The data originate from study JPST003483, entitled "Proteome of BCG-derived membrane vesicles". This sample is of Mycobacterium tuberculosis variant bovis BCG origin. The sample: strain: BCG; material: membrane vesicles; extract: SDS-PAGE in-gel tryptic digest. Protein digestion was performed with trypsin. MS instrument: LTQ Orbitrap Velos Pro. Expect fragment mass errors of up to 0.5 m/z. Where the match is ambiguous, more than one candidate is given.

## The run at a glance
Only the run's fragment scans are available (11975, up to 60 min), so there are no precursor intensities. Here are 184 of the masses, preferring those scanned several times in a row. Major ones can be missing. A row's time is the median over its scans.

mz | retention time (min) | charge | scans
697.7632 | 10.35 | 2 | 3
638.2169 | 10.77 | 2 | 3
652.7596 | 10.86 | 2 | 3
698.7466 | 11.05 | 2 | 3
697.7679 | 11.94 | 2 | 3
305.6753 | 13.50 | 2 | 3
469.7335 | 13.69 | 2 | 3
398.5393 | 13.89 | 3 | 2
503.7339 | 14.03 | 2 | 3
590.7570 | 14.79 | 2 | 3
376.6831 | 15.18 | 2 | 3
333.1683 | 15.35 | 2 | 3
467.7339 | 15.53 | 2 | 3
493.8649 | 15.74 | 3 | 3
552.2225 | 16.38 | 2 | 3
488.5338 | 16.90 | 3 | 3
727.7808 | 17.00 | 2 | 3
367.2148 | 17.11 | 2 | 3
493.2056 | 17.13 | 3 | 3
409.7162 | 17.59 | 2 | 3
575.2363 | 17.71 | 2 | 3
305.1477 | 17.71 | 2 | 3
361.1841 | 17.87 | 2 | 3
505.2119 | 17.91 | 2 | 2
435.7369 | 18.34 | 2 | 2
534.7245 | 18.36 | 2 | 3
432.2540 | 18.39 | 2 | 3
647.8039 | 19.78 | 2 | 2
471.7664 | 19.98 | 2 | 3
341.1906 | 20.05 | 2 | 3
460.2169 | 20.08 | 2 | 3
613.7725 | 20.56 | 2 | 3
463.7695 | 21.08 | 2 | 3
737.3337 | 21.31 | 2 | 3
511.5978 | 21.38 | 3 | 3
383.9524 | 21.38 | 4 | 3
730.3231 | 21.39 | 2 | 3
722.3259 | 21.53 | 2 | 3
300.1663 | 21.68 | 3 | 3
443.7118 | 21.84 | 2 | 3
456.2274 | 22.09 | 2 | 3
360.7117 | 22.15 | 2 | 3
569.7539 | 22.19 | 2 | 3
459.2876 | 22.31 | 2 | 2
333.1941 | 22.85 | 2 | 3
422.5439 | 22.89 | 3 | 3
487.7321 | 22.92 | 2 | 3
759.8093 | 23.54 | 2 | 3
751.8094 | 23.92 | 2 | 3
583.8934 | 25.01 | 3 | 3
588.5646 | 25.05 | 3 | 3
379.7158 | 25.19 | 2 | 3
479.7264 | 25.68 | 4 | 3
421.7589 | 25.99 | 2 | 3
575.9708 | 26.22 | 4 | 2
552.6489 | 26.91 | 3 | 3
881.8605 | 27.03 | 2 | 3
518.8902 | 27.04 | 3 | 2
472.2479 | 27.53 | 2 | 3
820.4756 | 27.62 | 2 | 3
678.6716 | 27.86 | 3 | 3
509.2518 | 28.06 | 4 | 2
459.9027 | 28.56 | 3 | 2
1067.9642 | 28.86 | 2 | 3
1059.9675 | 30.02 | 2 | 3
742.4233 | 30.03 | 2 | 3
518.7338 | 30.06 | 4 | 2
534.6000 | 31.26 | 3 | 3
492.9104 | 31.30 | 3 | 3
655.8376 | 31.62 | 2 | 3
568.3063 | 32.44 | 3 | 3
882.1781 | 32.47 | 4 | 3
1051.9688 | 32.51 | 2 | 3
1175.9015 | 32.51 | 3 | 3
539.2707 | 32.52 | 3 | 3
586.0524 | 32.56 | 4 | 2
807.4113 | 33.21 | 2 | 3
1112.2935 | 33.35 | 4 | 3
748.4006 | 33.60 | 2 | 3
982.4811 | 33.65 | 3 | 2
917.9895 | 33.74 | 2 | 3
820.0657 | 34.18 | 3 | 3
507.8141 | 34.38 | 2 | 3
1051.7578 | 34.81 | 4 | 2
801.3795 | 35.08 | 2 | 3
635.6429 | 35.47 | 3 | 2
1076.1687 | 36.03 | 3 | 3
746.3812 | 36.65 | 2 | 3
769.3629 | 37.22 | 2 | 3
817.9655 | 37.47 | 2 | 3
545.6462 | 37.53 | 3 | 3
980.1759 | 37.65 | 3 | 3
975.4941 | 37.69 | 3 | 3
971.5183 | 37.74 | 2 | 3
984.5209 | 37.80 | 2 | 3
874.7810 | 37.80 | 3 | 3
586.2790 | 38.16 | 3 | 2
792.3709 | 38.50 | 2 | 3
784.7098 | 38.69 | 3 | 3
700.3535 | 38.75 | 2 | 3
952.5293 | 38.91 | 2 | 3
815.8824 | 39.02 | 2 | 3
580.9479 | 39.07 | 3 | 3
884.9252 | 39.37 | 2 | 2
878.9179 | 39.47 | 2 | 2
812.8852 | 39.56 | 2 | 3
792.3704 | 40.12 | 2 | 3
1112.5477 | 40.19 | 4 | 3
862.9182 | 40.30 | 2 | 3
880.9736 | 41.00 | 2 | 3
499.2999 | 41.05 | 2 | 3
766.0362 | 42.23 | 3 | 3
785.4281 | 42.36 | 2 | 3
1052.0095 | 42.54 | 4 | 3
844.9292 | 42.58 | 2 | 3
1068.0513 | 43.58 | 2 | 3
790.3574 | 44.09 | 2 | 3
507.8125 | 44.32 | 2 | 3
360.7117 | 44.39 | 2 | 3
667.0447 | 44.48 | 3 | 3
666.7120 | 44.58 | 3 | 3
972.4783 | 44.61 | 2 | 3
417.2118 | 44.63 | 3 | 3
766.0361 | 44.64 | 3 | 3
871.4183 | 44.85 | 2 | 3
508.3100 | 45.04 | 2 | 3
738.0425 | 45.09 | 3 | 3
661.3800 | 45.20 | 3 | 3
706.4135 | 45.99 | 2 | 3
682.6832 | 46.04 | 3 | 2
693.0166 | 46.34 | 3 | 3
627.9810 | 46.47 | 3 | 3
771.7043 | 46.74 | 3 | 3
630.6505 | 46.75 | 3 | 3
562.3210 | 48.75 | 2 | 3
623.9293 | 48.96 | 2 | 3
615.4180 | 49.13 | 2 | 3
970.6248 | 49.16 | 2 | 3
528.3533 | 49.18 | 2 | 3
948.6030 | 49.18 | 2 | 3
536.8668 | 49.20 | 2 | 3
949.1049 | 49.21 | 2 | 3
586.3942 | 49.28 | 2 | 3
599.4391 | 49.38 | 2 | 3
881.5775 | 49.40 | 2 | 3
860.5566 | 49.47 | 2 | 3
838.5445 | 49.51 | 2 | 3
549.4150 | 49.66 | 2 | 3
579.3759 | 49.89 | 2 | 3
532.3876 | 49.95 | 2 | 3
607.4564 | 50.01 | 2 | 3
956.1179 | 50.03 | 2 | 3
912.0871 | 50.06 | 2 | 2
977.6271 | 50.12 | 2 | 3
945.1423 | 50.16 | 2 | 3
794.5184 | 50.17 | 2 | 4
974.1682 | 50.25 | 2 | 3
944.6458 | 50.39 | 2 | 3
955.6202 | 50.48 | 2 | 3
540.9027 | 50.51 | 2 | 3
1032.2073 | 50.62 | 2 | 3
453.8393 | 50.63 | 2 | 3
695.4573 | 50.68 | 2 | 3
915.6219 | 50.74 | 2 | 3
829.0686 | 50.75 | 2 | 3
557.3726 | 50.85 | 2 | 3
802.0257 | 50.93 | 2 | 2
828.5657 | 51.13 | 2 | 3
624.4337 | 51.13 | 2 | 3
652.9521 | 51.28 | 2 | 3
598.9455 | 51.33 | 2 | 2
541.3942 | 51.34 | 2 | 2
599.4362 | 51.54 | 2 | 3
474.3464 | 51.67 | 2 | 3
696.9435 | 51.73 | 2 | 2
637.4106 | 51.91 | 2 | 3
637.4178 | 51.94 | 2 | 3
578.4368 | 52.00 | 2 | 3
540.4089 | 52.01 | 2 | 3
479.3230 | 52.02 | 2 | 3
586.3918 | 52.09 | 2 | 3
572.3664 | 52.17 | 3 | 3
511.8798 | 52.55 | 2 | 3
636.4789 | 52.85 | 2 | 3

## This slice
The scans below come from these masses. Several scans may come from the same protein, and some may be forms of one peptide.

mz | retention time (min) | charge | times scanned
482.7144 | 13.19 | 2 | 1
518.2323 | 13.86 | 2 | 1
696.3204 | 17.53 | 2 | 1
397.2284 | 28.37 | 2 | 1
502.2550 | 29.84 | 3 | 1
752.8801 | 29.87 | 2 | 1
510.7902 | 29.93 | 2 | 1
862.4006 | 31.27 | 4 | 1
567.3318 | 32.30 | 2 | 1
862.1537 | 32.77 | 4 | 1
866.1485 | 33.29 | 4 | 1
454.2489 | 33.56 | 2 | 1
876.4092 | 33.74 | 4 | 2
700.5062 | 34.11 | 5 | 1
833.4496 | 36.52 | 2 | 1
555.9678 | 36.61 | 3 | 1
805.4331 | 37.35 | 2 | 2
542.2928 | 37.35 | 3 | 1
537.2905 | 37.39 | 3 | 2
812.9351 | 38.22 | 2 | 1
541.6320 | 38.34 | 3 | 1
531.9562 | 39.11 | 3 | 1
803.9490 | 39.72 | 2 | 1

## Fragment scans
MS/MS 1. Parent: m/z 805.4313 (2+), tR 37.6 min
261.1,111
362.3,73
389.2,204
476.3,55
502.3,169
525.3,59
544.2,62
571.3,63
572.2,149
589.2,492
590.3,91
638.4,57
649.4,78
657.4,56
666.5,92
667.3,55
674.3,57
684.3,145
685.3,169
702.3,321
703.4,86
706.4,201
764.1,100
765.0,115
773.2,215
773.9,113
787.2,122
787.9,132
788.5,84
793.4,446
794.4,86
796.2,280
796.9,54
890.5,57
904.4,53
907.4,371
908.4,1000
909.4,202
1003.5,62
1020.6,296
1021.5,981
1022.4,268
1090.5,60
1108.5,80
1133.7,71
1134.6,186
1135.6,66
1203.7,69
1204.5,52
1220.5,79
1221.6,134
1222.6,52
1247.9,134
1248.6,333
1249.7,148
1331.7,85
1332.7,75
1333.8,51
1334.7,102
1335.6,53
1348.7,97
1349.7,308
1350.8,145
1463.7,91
Fragment ions: 389.2 is y3 +LEK; 502.3 is y4 +I; 649.4 is y5 +F; 706.4 is y6 +G; 793.4 is y7 +S; 908.4 is y8 +N(+0.98); 1021.5 is y9 +I; 1134.6 is y10 +L; 1248.6 is y11 +N; 1349.7 is y12 +T; 261.1 is b2 +M(+15.99)L; 362.3 is b3 +T; 476.3 is b4 +N; 589.2 is b5 +L; 702.3 is b6 +I; 904.4 is b8 +N(+0.98)S; 1108.5 is b10 +GF; 1221.6 is b11 +I; 1334.7 is b12 +L; 1463.7 is b13 +E; 890.5 is y8-H2O; 1003.5 is y9-H2O; 1331.7 is y12-H2O; 666.5 is y12-H2O^2; 571.3 is b5-H2O; 572.2 is b5-NH3; 684.3 is b6-H2O; 685.3 is b6-NH3; 1090.5 is b10-H2O; 1203.7 is b11-H2O; 674.3 is a6; 796.2 is parent-H2O^2; 590.3 is b5+i; 703.4 is b6+i; 794.4 is y7+i; 909.4 is y8+i; 1022.4 is y9+i; 1135.6 is y10+i; 1222.6 is b11+i; 1249.7 is y11+i; 1335.6 is b12+i; 1350.8 is y12+i
Call: M(+15.99)LTNLIN(+0.98)SGFILEK - 98%

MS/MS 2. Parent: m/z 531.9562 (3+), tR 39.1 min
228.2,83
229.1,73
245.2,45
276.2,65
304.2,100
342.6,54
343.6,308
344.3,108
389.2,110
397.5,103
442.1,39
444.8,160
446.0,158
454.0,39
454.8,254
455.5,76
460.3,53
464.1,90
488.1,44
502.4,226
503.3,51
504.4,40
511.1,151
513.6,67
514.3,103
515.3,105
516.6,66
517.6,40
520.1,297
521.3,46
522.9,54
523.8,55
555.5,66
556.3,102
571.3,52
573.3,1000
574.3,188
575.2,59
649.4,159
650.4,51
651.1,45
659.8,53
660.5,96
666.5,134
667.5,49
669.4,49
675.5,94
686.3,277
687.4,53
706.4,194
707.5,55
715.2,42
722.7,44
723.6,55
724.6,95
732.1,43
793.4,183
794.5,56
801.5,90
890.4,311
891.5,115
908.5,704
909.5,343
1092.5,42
Against scan 1, the neutral mass is about 16.00 Da lighter. Recurring here: scan 1's y3, y4, y5, y6, y7 and y8. Moved by the same mass: that scan's b2 to 245.2, b4 to 460.3, b5 to 573.3, b6 to 686.3, b10 to 1092.5.
Fragment ions: 276.2 is y2 +EK; 389.2 is y3 +L; 502.4 is y4 +I; 649.4 is y5 +F; 706.4 is y6 +G; 793.4 is y7 +S; 397.5 is y7^2; 908.5 is y8 +N(+0.98); 454.8 is y8^2; 675.5 is y12^2; 732.1 is y13^2 +L; 245.2 is b2 +ML; 460.3 is b4 +TN; 573.3 is b5 +L; 686.3 is b6 +I; 343.6 is b6^2; 801.5 is b7 +N(+0.98); 444.8 is b8^2 +S; 1092.5 is b10 +GF; 659.8 is b12^2 +IL; 724.6 is b13^2 +E; 666.5 is y12-H2O^2; 442.1 is b4-H2O; 556.3 is b5-NH3; 669.4 is b6-NH3; 503.3 is y4+i; 574.3 is b5+i; 650.4 is y5+i; 687.4 is b6+i; 707.5 is y6+i; 794.5 is y7+i; 909.5 is y8+i
Call: MLTNLIN(+0.98)SGFILEK - 99%

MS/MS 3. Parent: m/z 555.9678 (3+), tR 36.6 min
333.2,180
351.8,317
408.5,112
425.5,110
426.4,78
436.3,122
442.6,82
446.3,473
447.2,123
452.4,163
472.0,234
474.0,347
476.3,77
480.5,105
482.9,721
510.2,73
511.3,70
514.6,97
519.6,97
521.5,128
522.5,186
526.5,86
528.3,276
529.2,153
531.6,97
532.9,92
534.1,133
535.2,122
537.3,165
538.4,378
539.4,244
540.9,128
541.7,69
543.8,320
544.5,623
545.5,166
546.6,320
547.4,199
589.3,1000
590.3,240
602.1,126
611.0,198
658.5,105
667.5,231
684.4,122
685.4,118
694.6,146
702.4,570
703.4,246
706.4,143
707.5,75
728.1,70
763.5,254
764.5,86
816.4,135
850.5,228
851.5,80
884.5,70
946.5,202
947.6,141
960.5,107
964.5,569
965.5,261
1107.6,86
Compared with scan 1, the neutral mass is about 56.03 Da heavier. Shared peaks include scan 1's b4, b5 and b6. Shifted by that mass: that scan's b8 to 960.5 (b9 here), y8 to 964.5.
Fragment ions: 333.2 is y2 +E(+57.02)K; 446.3 is y3 +L; 706.4 is y5 +FI; 763.5 is y6 +G; 850.5 is y7 +S; 964.5 is y8 +N; 482.9 is y8^2; 476.3 is b4; 589.3 is b5 +L; 702.4 is b6 +I; 351.8 is b6^2; 816.4 is b7 +N; 452.4 is b8^2 +S; 960.5 is b9 +G; 1107.6 is b10 +F; 611.0 is b11^2 +I; 667.5 is b12^2 +L; 684.4 is b6-H2O; 472.0 is b9-H2O^2; 602.1 is b11-H2O^2; 658.5 is b12-H2O^2; 447.2 is y3+i; 590.3 is b5+i; 707.5 is y5+i; 764.5 is y6+i; 851.5 is y7+i; 965.5 is y8+i
Call: M(+15.99)LTNLINSGFILE(+57.02)K - 65%; alternatively M(+15.99)LTNLINSGFILEK(+57.02) - 10%
Localization is not certain.

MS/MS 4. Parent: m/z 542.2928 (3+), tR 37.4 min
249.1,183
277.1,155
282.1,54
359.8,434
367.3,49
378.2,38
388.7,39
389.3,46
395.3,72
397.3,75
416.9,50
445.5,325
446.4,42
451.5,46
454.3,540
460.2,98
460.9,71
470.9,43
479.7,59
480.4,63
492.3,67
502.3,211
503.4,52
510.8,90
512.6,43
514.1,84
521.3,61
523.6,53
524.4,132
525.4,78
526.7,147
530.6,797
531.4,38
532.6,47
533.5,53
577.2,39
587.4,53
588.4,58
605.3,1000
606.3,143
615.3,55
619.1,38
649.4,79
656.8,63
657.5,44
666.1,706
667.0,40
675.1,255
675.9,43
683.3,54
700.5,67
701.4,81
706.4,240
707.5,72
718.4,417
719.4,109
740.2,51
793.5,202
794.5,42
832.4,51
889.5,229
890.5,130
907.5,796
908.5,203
Against scan 2, the neutral mass is about 31.01 Da heavier. Recurring here: that scan's y3, y4, y5, y6, y7, y7^2, y8^2 and y12^2. Shifted by that mass, divided by the ion's charge: that scan's b7 to 832.4, b8^2 to 460.2.
Fragment ions: 389.3 is y3 +LEK; 502.3 is y4 +I; 649.4 is y5 +F; 706.4 is y6 +G; 793.5 is y7 +S; 397.3 is y7^2; 907.5 is y8 +N; 454.3 is y8^2; 510.8 is y9^2 +I; 675.1 is y12^2 +TNL; 277.1 is b2 +M(+31.99)L; 378.2 is b3 +T; 492.3 is b4 +N; 605.3 is b5 +L; 718.4 is b6 +I; 359.8 is b6^2; 832.4 is b7 +N; 460.2 is b8^2 +S; 889.5 is y8-H2O; 445.5 is y8-H2O^2; 701.4 is b6-NH3; 249.1 is a2; 503.4 is y4+i; 606.3 is b5+i; 707.5 is y6+i; 719.4 is b6+i; 794.5 is y7+i; 890.5 is y8-H2O+i; 908.5 is y8+i
Call: M(+31.99)LTNLINSGFILEK - 85%

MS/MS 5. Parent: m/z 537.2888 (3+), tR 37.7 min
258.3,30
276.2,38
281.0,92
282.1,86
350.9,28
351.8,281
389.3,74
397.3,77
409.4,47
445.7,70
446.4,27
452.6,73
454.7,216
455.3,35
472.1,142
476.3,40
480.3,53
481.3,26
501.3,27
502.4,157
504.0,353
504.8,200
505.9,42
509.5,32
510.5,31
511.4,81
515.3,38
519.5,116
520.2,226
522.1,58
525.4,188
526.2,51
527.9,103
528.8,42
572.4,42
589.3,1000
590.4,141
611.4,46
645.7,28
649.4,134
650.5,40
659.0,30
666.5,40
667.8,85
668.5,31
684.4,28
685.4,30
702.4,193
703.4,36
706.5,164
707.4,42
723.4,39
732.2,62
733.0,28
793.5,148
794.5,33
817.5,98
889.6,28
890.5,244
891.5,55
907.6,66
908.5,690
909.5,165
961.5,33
The same neutral mass as scan 1, in a different charge state and at about the same time. Shared peaks include scan 1's b5, b6, y3, y4, y5, y6, y7 and y8.
Fragment ions: 276.2 is y2 +EK; 389.3 is y3 +L; 502.4 is y4 +I; 649.4 is y5 +F; 706.5 is y6 +G; 793.5 is y7 +S; 397.3 is y7^2; 908.5 is y8 +N(+0.98); 454.7 is y8^2; 511.4 is y9^2 +I; 476.3 is b4; 589.3 is b5 +L; 702.4 is b6 +I; 351.8 is b6^2; 817.5 is b7 +N(+0.98); 409.4 is b7^2; 961.5 is b9 +SG; 611.4 is b11^2 +FI; 667.8 is b12^2 +L; 890.5 is y8-H2O; 684.4 is b6-H2O; 685.4 is b6-NH3; 590.4 is b5+i; 650.5 is y5+i; 703.4 is b6+i; 707.4 is y6+i; 794.5 is y7+i; 909.5 is y8+i
Call: M(+15.99)LTNLIN(+0.98)SGFILEK - 99%

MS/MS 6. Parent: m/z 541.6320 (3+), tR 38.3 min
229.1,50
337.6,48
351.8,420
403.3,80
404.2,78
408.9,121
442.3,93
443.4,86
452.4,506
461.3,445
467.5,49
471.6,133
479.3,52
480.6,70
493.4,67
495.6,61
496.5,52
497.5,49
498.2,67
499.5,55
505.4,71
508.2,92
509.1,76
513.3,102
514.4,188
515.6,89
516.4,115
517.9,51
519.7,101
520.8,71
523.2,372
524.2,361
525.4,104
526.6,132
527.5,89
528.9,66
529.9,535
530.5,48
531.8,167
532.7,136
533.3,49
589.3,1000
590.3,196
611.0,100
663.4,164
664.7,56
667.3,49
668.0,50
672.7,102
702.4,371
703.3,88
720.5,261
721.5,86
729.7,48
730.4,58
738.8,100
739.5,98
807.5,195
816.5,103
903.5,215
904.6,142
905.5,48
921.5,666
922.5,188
Compared with scan 1, the neutral mass is about 13.03 Da heavier. The peaks in common include scan 1's b5 and b6. Moved by the same mass: that scan's y8 to 921.5.
Fragment ions: 403.3 is y3 +LE(+14.02)K; 516.4 is y4 +I; 663.4 is y5 +F; 720.5 is y6 +G; 807.5 is y7 +S; 921.5 is y8 +N; 461.3 is y8^2; 517.9 is y9^2 +I; 589.3 is b5; 702.4 is b6 +I; 351.8 is b6^2; 816.5 is b7 +N; 408.9 is b7^2; 903.5 is b8 +S; 452.4 is b8^2; 611.0 is b11^2 +GFI; 738.8 is b13^2 or y13^2; 590.3 is b5+i; 703.3 is b6+i; 721.5 is y6+i; 904.6 is b8+i; 922.5 is y8+i
Call: M(+15.99)LTNLINSGFILE(+14.02)K - 85%

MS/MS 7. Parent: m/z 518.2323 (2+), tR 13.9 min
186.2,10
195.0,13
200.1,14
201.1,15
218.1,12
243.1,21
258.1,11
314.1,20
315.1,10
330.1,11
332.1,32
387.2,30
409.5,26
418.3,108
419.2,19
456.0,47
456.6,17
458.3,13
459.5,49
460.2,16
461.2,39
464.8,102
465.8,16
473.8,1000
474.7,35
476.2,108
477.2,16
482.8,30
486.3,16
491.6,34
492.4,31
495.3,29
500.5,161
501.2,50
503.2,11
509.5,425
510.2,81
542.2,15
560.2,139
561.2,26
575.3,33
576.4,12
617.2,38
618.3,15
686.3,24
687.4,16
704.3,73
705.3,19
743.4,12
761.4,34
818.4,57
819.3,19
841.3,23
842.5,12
Fragment ions: 476.2 is y6; 575.3 is y7 +V; 841.3 is y9 +HE; 461.2 is b4; 560.2 is b5 +V; 617.2 is b6 +G; 761.4 is b8 +SG; 818.4 is b9 +G; 473.8 is b10^2 +Q; 464.8 is b10-H2O^2; 509.5 is parent-H2O^2; 510.2 is parent-NH3^2; 477.2 is y6+i; 561.2 is b5+i; 576.4 is y7+i; 618.3 is b6+i; 819.3 is b9+i; 842.5 is y9+i
Call: GHHEVGSGGQA - 99%

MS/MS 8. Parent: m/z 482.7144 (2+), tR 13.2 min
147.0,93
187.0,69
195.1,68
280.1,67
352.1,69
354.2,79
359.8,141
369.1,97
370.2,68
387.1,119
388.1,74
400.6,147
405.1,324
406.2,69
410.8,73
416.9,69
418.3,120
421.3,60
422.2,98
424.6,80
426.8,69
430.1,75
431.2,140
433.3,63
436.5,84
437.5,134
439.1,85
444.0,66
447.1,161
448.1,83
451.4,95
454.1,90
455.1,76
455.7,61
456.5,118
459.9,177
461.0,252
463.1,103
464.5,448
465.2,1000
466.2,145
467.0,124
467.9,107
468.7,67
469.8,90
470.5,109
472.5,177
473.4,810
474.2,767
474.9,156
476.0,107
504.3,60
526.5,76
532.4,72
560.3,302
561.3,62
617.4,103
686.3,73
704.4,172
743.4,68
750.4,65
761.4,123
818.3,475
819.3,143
Compared with scan 7, this peptide measures about 71.04 Da lighter. Recurring here: that scan's b4, b5, b6, b8 and b9. Shifted by that mass: that scan's y6 to 405.1 (y5 here), y7 to 504.3 (y6 here).
Fragment ions: 147.0 is y1 +Q; 405.1 is y5; 504.3 is y6 +V; 454.1 is y9^2 +HHE; 195.1 is b2 +GH; 461.0 is b4 +HE; 560.3 is b5 +V; 617.4 is b6 +G; 704.4 is b7 +S; 761.4 is b8 +G; 818.3 is b9 +G; 187.0 is y2-NH3; 387.1 is y5-H2O; 686.3 is b7-H2O; 743.4 is b8-H2O; 433.3 is a4; 473.4 is parent-H2O^2; 406.2 is y5+i; 561.3 is b5+i; 819.3 is b9+i
Call: GHHEVGSGGQ - 99%

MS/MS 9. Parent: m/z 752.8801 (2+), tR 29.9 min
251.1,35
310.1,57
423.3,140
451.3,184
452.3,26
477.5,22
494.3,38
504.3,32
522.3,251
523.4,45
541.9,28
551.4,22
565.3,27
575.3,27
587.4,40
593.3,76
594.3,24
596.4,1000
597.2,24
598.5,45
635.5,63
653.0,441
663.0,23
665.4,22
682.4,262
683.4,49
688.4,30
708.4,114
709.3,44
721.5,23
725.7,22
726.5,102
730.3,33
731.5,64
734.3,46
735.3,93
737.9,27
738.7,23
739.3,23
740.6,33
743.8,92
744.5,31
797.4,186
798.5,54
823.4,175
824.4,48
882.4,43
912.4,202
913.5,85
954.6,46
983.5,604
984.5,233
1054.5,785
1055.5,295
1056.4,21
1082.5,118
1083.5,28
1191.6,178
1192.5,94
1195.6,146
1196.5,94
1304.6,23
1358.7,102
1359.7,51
Fragment ions: 310.1 is y2 +YK; 423.3 is y3 +L; 551.4 is y4 +Q; 682.4 is y5 +M; 797.4 is y6 +D; 912.4 is y7 +D; 983.5 is y8 +A; 1054.5 is y9 +A; 1191.6 is y10 +H; 596.4 is y10^2; 1304.6 is y11 +L; 653.0 is y11^2; 451.3 is b4; 522.3 is b5 +A; 593.3 is b6 +A; 708.4 is b7 +D; 823.4 is b8 +D; 954.6 is b9 +M; 1082.5 is b10 +Q; 1195.6 is b11 +L; 1358.7 is b12 +Y; 665.4 is y5-NH3; 504.3 is b5-H2O; 575.3 is b6-H2O; 494.3 is a5; 565.3 is a6; 743.8 is parent-H2O^2; 452.3 is b4+i; 523.4 is b5+i; 594.3 is b6+i; 683.4 is y5+i; 709.3 is b7+i; 798.5 is y6+i; 824.4 is b8+i; 913.5 is y7+i; 984.5 is y8+i; 1055.5 is y9+i; 1083.5 is b10+i; 1192.5 is y10+i; 1196.5 is b11+i; 1359.7 is b12+i
Call: SLLHAADDMQLYK - 99%

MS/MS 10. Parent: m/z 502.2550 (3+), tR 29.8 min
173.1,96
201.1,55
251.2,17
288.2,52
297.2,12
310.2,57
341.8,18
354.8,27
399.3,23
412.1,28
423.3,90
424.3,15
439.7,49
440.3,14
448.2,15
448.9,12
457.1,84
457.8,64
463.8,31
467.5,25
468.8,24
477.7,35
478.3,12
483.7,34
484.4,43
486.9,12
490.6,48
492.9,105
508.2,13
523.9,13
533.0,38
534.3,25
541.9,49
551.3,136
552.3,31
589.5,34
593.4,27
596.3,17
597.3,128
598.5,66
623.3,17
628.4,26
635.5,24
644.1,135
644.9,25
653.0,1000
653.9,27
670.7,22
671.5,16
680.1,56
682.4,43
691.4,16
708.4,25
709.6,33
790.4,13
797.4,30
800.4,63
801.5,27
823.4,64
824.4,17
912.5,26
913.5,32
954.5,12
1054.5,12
Same neutral mass as scan 9, in a different charge state and at about the same time. Recurring here: that scan's y2, y3, y4, y5, y6, y7, y9 and y11^2.
Fragment ions: 310.2 is y2 +YK; 423.3 is y3 +L; 551.3 is y4 +Q; 682.4 is y5 +M; 797.4 is y6 +D; 399.3 is y6^2; 912.5 is y7 +D; 457.1 is y7^2; 1054.5 is y9 +AA; 653.0 is y11^2 +LH; 709.6 is y12^2 +L; 201.1 is b2 +SL; 593.4 is b6; 708.4 is b7 +D; 354.8 is b7^2; 823.4 is b8 +D; 954.5 is b9 +M; 477.7 is b9^2; 541.9 is b10^2 +Q; 680.1 is b12^2 +LY; 534.3 is y4-NH3; 644.1 is y11-H2O^2; 288.2 is b6-H2O^2; 173.1 is a2; 424.3 is y3+i; 552.3 is y4+i; 824.4 is b8+i
Call: SLLHAADDMQLYK - 99%

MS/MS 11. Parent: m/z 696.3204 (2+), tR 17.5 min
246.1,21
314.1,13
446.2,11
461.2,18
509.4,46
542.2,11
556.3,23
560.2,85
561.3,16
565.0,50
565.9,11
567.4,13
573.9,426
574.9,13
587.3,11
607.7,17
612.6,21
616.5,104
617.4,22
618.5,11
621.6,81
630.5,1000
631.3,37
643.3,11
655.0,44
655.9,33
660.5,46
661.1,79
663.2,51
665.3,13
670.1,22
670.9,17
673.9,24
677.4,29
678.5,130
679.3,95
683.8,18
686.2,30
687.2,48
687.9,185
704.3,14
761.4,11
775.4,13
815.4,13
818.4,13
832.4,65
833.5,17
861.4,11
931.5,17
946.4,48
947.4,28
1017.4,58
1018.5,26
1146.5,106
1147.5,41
Relative to scan 8, this peptide measures about 427.21 Da heavier. Shared peaks include that scan's b5 and b7. Moved by the same mass: that scan's y5 to 832.4 (y9 here).
Fragment ions: 246.1 is y2 +IN; 446.2 is y4 +AE; 631.3 is y6 +GQ; 832.4 is y9 +GSG; 560.2 is b5; 704.3 is b7 +GS; 946.4 is b10 +GGQ; 1017.4 is b11 +A; 1146.5 is b12 +E; 573.9 is b12^2; 630.5 is b13^2 +I; 556.3 is y5-H2O; 686.2 is b7-H2O; 561.3 is b5+i; 833.5 is y9+i; 947.4 is b10+i; 1018.5 is b11+i; 1147.5 is b12+i
Call: GHHEVGSGGQAEIN - 99%

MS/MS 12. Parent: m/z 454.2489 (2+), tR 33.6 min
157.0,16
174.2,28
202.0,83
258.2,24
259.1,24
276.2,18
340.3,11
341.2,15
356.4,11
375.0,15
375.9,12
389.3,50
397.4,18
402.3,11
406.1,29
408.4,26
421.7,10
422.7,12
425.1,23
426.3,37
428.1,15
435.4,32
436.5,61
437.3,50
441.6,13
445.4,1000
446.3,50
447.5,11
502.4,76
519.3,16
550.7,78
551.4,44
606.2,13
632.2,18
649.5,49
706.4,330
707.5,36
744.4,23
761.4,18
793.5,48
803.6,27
Relative to scan 2, the neutral mass is about 686.36 Da lighter. Shared peaks include scan 2's y2, y4, y5, y6 and y7. Moved by the same mass: scan 2's b10 to 406.1 (b4 here).
Fragment ions: 276.2 is y2 +EK; 502.4 is y4 +IL; 649.5 is y5 +F; 706.4 is y6 +G; 793.5 is y7 +S; 202.0 is b2 +NS; 406.1 is b4 +GF; 519.3 is b5 +I; 761.4 is b7 +LE; 258.2 is y2-H2O; 744.4 is b7-NH3; 174.2 is a2; 445.4 is parent-H2O^2; 707.5 is y6+i
Call: NSGFILEK - 99%

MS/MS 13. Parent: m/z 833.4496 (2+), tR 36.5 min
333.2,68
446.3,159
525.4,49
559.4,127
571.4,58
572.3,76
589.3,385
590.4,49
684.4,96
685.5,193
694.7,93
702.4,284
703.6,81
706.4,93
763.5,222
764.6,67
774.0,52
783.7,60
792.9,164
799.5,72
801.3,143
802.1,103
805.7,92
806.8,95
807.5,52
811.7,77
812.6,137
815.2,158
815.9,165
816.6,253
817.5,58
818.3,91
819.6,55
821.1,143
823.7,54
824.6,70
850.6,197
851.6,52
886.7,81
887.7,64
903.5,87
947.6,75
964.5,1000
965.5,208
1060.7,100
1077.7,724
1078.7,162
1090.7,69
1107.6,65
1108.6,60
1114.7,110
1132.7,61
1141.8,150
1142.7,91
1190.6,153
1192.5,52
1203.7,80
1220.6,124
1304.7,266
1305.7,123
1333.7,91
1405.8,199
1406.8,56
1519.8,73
Relative to scan 6, the neutral mass is about 43.01 Da heavier. The peaks in common include that scan's b5, b6 and b8. Shifted by that mass: that scan's y3 to 446.3, y4 to 559.4, y5 to 706.4, y6 to 763.5, y7 to 850.6.
Fragment ions: 333.2 is y2 +E(+57.02)K; 446.3 is y3 +L; 559.4 is y4 +I; 706.4 is y5 +F; 763.5 is y6 +G; 850.6 is y7 +S; 964.5 is y8 +N; 1077.7 is y9 +I; 1190.6 is y10 +L; 1304.7 is y11 +N; 1405.8 is y12 +T; 589.3 is b5; 702.4 is b6 +I; 903.5 is b8 +NS; 1107.6 is b10 +GF; 1220.6 is b11 +I; 1333.7 is b12 +L; 1519.8 is b13 +E(+57.02); 947.6 is y8-NH3; 1060.7 is y9-NH3; 571.4 is b5-H2O; 572.3 is b5-NH3; 684.4 is b6-H2O; 685.5 is b6-NH3; 799.5 is b7-NH3; 1090.7 is b10-NH3; 1203.7 is b11-NH3; 824.6 is parent-H2O^2; 590.4 is b5+i; 764.6 is y6+i; 851.6 is y7+i; 965.5 is y8+i; 1078.7 is y9+i; 1305.7 is y11+i; 1406.8 is y12+i
Call: M(+15.99)LTNLINSGFILE(+57.02)K - 85%

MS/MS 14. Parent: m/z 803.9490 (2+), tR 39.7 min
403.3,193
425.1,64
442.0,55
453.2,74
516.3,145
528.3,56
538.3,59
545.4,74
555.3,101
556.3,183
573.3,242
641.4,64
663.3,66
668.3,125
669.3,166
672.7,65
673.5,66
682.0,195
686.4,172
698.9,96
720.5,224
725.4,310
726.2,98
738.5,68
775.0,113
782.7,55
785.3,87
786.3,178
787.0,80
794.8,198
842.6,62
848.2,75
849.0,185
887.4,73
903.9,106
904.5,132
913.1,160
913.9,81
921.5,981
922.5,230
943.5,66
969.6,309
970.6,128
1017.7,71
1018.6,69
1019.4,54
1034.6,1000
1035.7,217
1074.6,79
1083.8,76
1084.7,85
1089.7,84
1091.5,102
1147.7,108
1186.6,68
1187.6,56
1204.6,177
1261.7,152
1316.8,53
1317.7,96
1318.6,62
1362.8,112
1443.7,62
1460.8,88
Compared with scan 6, this peptide measures about 15.99 Da lighter. The peaks in common include scan 6's y3, y4, y5, y6 and y8. Shifted by that mass: that scan's b5 to 573.3, b6 to 686.4, b8 to 887.4.
Fragment ions: 403.3 is y3 +LE(+14.02)K; 516.3 is y4 +I; 663.3 is y5 +F; 720.5 is y6 +G; 921.5 is y8 +NS; 1034.6 is y9 +I; 1147.7 is y10 +L; 1261.7 is y11 +N; 1362.8 is y12 +T; 682.0 is y12^2; 738.5 is y13^2 +L; 573.3 is b5; 686.4 is b6 +I; 887.4 is b8 +NS; 1091.5 is b10 +GF; 1204.6 is b11 +I; 1317.7 is b12 +L; 1460.8 is b13 +E(+14.02); 904.5 is y8-NH3; 1017.7 is y9-NH3; 555.3 is b5-H2O; 556.3 is b5-NH3; 669.3 is b6-NH3; 1074.6 is b10-NH3; 1186.6 is b11-H2O; 1443.7 is b13-NH3; 794.8 is parent-H2O^2; 922.5 is y8+i; 1035.7 is y9+i; 1318.6 is b12+i
Call: MLTNLINSGFILE(+14.02)K - 90%

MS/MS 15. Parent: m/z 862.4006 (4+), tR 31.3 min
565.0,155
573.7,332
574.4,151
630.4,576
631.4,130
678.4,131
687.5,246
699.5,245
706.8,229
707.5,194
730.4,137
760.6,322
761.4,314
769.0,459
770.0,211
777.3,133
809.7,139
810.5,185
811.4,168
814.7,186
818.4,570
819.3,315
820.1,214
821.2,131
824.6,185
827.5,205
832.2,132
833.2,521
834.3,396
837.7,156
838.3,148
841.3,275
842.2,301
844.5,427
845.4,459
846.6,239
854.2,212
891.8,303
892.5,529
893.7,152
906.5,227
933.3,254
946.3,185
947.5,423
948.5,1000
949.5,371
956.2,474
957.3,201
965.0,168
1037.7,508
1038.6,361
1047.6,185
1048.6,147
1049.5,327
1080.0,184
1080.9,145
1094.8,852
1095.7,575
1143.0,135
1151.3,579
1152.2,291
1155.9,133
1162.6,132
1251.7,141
Fragment ions: 891.8 is y15^2; 956.2 is y16^2 +Q; 1037.7 is y17^2 +Y; 1094.8 is y18^2 +N; 1151.3 is y19^2 +I; 818.4 is b9; 946.3 is b10 +Q; 573.7 is b12^2 +AE; 630.4 is b13^2 +I; 687.5 is b14^2 +N; 769.0 is b15^2 +Y; 833.2 is b16^2 +Q; 906.5 is b17^2 +F; 819.3 is b9+i
Call: GHHEVGSGGQAEINYQFN(+0.98)SLLHAADDM(+15.99)QLYK - 40%; alternatively GHHEVGSGGQAEINYQFNSLLHAADDM(+15.99)Q(+0.98)LYK - 25%; alternatively GHHEVGSGGQAEINYQ(+0.98)FNSLLHAADDM(+15.99)QLYK - 10%
Localization is not certain.

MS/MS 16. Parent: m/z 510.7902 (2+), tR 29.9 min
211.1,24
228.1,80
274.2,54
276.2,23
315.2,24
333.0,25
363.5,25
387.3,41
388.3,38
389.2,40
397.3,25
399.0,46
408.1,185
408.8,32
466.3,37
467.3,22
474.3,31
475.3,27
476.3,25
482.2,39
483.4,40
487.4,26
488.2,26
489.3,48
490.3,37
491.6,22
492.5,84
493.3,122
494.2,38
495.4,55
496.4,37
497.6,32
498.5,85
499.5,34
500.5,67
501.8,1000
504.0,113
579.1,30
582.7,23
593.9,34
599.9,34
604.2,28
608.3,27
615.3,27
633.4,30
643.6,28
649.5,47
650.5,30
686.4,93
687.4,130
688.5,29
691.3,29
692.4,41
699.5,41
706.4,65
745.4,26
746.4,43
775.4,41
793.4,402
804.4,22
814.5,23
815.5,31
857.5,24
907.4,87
Against scan 12, the neutral mass is about 113.08 Da heavier. Shared peaks include that scan's y2, y6 and y7. Shifted by that mass: scan 12's b2 to 315.2 (b3 here).
Fragment ions: 276.2 is y2 +EK; 389.2 is y3 +L; 706.4 is y6 +GFI; 793.4 is y7 +S; 907.4 is y8 +N; 228.1 is b2 +IN; 315.2 is b3 +S; 745.4 is b7; 775.4 is y7-H2O; 211.1 is b2-NH3; 615.3 is b6-NH3; 857.5 is b8-NH3; 501.8 is parent-H2O^2
Call: INSGFILEK - 99%

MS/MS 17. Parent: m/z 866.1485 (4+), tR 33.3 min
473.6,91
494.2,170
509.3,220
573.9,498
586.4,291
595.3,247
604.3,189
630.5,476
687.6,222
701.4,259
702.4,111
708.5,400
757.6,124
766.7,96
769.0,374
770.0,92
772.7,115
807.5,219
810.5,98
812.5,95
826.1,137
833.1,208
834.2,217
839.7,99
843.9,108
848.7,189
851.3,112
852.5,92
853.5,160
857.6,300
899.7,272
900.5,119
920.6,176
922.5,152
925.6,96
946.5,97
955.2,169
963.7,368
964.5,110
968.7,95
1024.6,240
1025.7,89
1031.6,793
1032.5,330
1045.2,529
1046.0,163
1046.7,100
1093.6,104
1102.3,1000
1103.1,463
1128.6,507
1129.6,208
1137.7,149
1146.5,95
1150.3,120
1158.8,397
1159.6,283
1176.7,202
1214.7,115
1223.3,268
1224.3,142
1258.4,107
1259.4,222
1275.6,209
Fragment ions: no assignments
Call: not identified

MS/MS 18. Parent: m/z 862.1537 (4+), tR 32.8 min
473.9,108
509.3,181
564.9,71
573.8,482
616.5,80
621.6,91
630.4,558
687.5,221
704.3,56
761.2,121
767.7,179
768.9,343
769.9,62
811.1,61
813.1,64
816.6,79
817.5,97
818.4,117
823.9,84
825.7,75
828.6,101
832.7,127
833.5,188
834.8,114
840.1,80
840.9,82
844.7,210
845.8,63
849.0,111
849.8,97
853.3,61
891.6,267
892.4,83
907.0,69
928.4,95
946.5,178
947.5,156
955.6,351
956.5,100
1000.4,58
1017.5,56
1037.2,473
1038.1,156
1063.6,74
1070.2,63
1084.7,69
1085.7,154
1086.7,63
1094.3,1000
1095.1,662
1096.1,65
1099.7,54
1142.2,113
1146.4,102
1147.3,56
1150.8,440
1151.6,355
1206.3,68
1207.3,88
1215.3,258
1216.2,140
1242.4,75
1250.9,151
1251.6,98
Relative to scan 11, this peptide measures about 2053.96 Da heavier. The peaks in common include scan 11's b7, b10, b11, b12, b12^2 and b13^2.
Fragment ions: 928.4 is y7; 891.6 is y15^2; 955.6 is y16^2 +Q; 1037.2 is y17^2 +Y; 1094.3 is y18^2 +N; 1150.8 is y19^2 +I; 767.7 is y19^3; 704.3 is b7; 818.4 is b9 +GG; 946.5 is b10 +Q; 473.9 is b10^2; 1017.5 is b11 +A; 509.3 is b11^2; 1146.4 is b12 +E; 573.8 is b12^2; 630.4 is b13^2 +I; 687.5 is b14^2 +N; 768.9 is b15^2 +Y; 1063.6 is b20^2; 1206.3 is y20-H2O^2; 1000.4 is b11-NH3; 823.9 is b16-H2O^2; 761.2 is y13^2 or b8; 1215.3 is y20^2 or b23-H2O^2; 1250.9 is y21^2 or b24-H2O^2; 1147.3 is b12+i
Call: GHHEVGSGGQAEINYQFNSLLHAADDM(+15.99)QLYK - 99%

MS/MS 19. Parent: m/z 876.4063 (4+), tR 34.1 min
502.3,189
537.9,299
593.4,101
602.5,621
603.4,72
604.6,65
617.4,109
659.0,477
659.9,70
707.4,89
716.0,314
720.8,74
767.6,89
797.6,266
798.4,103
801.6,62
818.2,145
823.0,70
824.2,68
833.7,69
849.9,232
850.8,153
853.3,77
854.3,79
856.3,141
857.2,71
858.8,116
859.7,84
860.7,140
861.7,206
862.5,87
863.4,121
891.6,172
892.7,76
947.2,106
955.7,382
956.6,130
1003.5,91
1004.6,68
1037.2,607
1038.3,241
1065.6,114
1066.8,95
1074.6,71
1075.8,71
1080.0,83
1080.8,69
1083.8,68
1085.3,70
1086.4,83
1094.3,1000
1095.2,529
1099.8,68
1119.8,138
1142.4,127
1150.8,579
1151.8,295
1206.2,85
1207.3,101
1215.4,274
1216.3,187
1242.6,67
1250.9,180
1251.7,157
Fragment ions: 891.6 is y15^2; 955.7 is y16^2 +Q; 1037.2 is y17^2 +Y; 1094.3 is y18^2 +N; 1150.8 is y19^2 +I; 767.6 is y19^3; 1215.4 is y20^2 +E; 1250.9 is y21^2 +A; 617.4 is b5; 1003.5 is b10; 502.3 is b10^2; 1074.6 is b11 +A; 537.9 is b11^2; 602.5 is b12^2 +E; 659.0 is b13^2 +I; 716.0 is b14^2 +N; 797.6 is b15^2 +Y; 861.7 is b16^2 +Q; 1119.8 is b30^3; 818.2 is b8 or y14^2; 1004.6 is b10+i
Call: GH(+57.02)HEVGSGGQAEINYQFNSLLHAADDM(+15.99)QLYK - 10%; alternatively GHH(+57.02)EVGSGGQAEINYQFNSLLHAADDM(+15.99)QLYK - 10%; alternatively (+57.02)-GHHEVGSGGQAEINYQFNSLLHAADDM(+15.99)QLYK - 10%
Localization is not certain.

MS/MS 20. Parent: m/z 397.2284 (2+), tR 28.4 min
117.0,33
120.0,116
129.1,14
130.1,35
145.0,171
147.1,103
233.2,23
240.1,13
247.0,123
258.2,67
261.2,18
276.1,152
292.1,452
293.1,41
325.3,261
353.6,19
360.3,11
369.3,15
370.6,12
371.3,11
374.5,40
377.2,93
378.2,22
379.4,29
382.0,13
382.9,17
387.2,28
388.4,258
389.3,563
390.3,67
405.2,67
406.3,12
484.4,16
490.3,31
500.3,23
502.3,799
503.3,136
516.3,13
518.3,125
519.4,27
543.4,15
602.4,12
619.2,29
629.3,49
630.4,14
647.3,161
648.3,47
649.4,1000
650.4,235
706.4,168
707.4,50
Relative to scan 12, this peptide measures about 114.04 Da lighter. Shared peaks include scan 12's y2, y4, y5 and y6. Moved by the same mass: that scan's b4 to 292.1 (b3 here), b5 to 405.2 (b4 here), b7 to 647.3 (b6 here).
Fragment ions: 147.1 is y1 +K; 276.1 is y2 +E; 389.3 is y3 +L; 502.3 is y4 +I; 649.4 is y5 +F; 325.3 is y5^2; 706.4 is y6 +G; 145.0 is b2 +SG; 292.1 is b3 +F; 405.2 is b4 +I; 518.3 is b5 +L; 647.3 is b6 +E; 130.1 is y1-NH3; 258.2 is y2-H2O; 387.2 is b4-H2O; 500.3 is b5-H2O; 629.3 is b6-H2O; 117.0 is a2; 377.2 is a4; 490.3 is a5; 388.4 is parent-H2O^2; 120.0 is immonium F; 390.3 is y3+i; 406.3 is b4+i; 503.3 is y4+i; 519.4 is b5+i; 630.4 is b6-H2O+i; 648.3 is b6+i; 650.4 is y5+i; 707.4 is y6+i
Call: SGFILEK - 99%

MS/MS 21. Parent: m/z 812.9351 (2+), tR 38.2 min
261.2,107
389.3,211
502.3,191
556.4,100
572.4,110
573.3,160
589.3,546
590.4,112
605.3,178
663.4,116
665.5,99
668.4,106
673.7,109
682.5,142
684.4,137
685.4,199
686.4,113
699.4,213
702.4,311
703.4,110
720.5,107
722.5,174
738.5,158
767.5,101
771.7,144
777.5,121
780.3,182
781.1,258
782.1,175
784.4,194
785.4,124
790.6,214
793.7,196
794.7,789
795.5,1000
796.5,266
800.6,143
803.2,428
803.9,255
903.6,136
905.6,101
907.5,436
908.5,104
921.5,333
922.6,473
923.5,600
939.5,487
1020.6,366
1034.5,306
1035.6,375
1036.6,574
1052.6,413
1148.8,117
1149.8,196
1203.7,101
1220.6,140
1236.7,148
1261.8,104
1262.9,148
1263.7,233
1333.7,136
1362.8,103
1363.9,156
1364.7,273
Fragment ions: no assignments
Call: no reliable match

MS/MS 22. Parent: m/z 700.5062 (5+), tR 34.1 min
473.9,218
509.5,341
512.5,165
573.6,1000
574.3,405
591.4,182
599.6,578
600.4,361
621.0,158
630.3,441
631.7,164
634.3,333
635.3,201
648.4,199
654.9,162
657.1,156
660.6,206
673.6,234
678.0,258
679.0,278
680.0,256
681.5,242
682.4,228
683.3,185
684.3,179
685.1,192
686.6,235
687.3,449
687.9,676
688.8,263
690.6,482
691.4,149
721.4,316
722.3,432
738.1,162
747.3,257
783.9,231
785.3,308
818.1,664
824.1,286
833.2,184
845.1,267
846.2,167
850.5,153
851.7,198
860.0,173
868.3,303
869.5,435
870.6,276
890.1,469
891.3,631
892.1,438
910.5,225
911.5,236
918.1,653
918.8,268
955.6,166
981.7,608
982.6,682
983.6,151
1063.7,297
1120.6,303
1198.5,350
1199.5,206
Fragment ions: no assignments
Call: unknown

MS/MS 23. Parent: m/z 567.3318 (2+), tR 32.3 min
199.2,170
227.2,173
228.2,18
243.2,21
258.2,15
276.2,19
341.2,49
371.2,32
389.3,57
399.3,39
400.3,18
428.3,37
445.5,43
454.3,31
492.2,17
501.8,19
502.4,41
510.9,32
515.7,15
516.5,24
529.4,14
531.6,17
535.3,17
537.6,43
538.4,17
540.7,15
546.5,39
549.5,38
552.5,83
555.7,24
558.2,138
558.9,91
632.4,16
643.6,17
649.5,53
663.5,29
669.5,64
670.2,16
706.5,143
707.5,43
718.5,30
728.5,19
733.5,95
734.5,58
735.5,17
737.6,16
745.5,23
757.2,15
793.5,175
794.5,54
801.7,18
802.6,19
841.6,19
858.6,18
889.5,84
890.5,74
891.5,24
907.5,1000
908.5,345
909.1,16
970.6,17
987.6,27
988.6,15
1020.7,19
Against scan 16, the neutral mass is about 113.08 Da heavier. Recurring here: that scan's y3, y6, y7 and y8. Moved by the same mass: scan 16's b2 to 341.2 (b3 here), b3 to 428.3 (b4 here).
Fragment ions: 389.3 is y3 +LEK; 502.4 is y4 +I; 649.5 is y5 +F; 706.5 is y6 +G; 793.5 is y7 +S; 907.5 is y8 +N; 454.3 is y8^2; 510.9 is y9^2 +I; 227.2 is b2 +LI; 341.2 is b3 +N; 428.3 is b4 +S; 745.5 is b7 +GFI; 987.6 is b9 +LE; 371.2 is y3-H2O; 889.5 is y8-H2O; 199.2 is a2; 558.2 is parent-H2O^2; 707.5 is y6+i; 794.5 is y7+i; 908.5 is y8+i; 988.6 is b9+i
Call: LINSGFILEK - 99%

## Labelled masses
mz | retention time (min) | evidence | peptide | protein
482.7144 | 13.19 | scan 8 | GHHEVGSGGQ | glnA1
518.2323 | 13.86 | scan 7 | GHHEVGSGGQA | glnA1
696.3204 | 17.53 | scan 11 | GHHEVGSGGQAEIN | glnA1
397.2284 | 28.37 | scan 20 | SGFILEK | glnA1
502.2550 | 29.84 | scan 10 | SLLHAADDMQLYK | glnA1
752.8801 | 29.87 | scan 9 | SLLHAADDMQLYK | glnA1
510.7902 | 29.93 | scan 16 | INSGFILEK | glnA1
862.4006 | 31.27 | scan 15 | GHHEVGSGGQAEINYQFN(+0.98)SLLHAADDM(+15.99)QLYK (only a guess) | glnA1, if the peptide is right
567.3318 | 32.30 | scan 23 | LINSGFILEK | glnA1
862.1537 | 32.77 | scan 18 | GHHEVGSGGQAEINYQFNSLLHAADDM(+15.99)QLYK | glnA1
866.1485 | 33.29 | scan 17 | no label | -
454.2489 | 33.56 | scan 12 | NSGFILEK | glnA1
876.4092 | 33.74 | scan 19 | GH(+57.02)HEVGSGGQAEINYQFNSLLHAADDM(+15.99)QLYK (only a guess) | glnA1, if the peptide is right
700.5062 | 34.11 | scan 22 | no label | -
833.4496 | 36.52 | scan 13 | M(+15.99)LTNLINSGFILE(+57.02)K | glnA1
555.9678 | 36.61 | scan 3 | M(+15.99)LTNLINSGFILE(+57.02)K (uncertain) | glnA1, if the peptide is right
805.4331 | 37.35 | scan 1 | M(+15.99)LTNLIN(+0.98)SGFILEK | glnA1
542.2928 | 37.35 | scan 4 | M(+31.99)LTNLINSGFILEK | glnA1
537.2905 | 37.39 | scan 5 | M(+15.99)LTNLIN(+0.98)SGFILEK | glnA1
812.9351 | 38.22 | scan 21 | no label | -
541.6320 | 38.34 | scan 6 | M(+15.99)LTNLINSGFILE(+14.02)K | glnA1
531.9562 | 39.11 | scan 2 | MLTNLIN(+0.98)SGFILEK | glnA1
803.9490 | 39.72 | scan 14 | MLTNLINSGFILE(+14.02)K | glnA1

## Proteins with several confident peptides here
- Scans 1, 2, 4, 5, 6, 7, 8, 9, 10, 11, 12, 13, 14, 16, 18, 20 and 23: 10 peptides of Glutamine synthetase (glnA1, P9WN39). These scans cover residues 202-246 of its 478 residues. Scans 3, 15 and 19 may belong here too.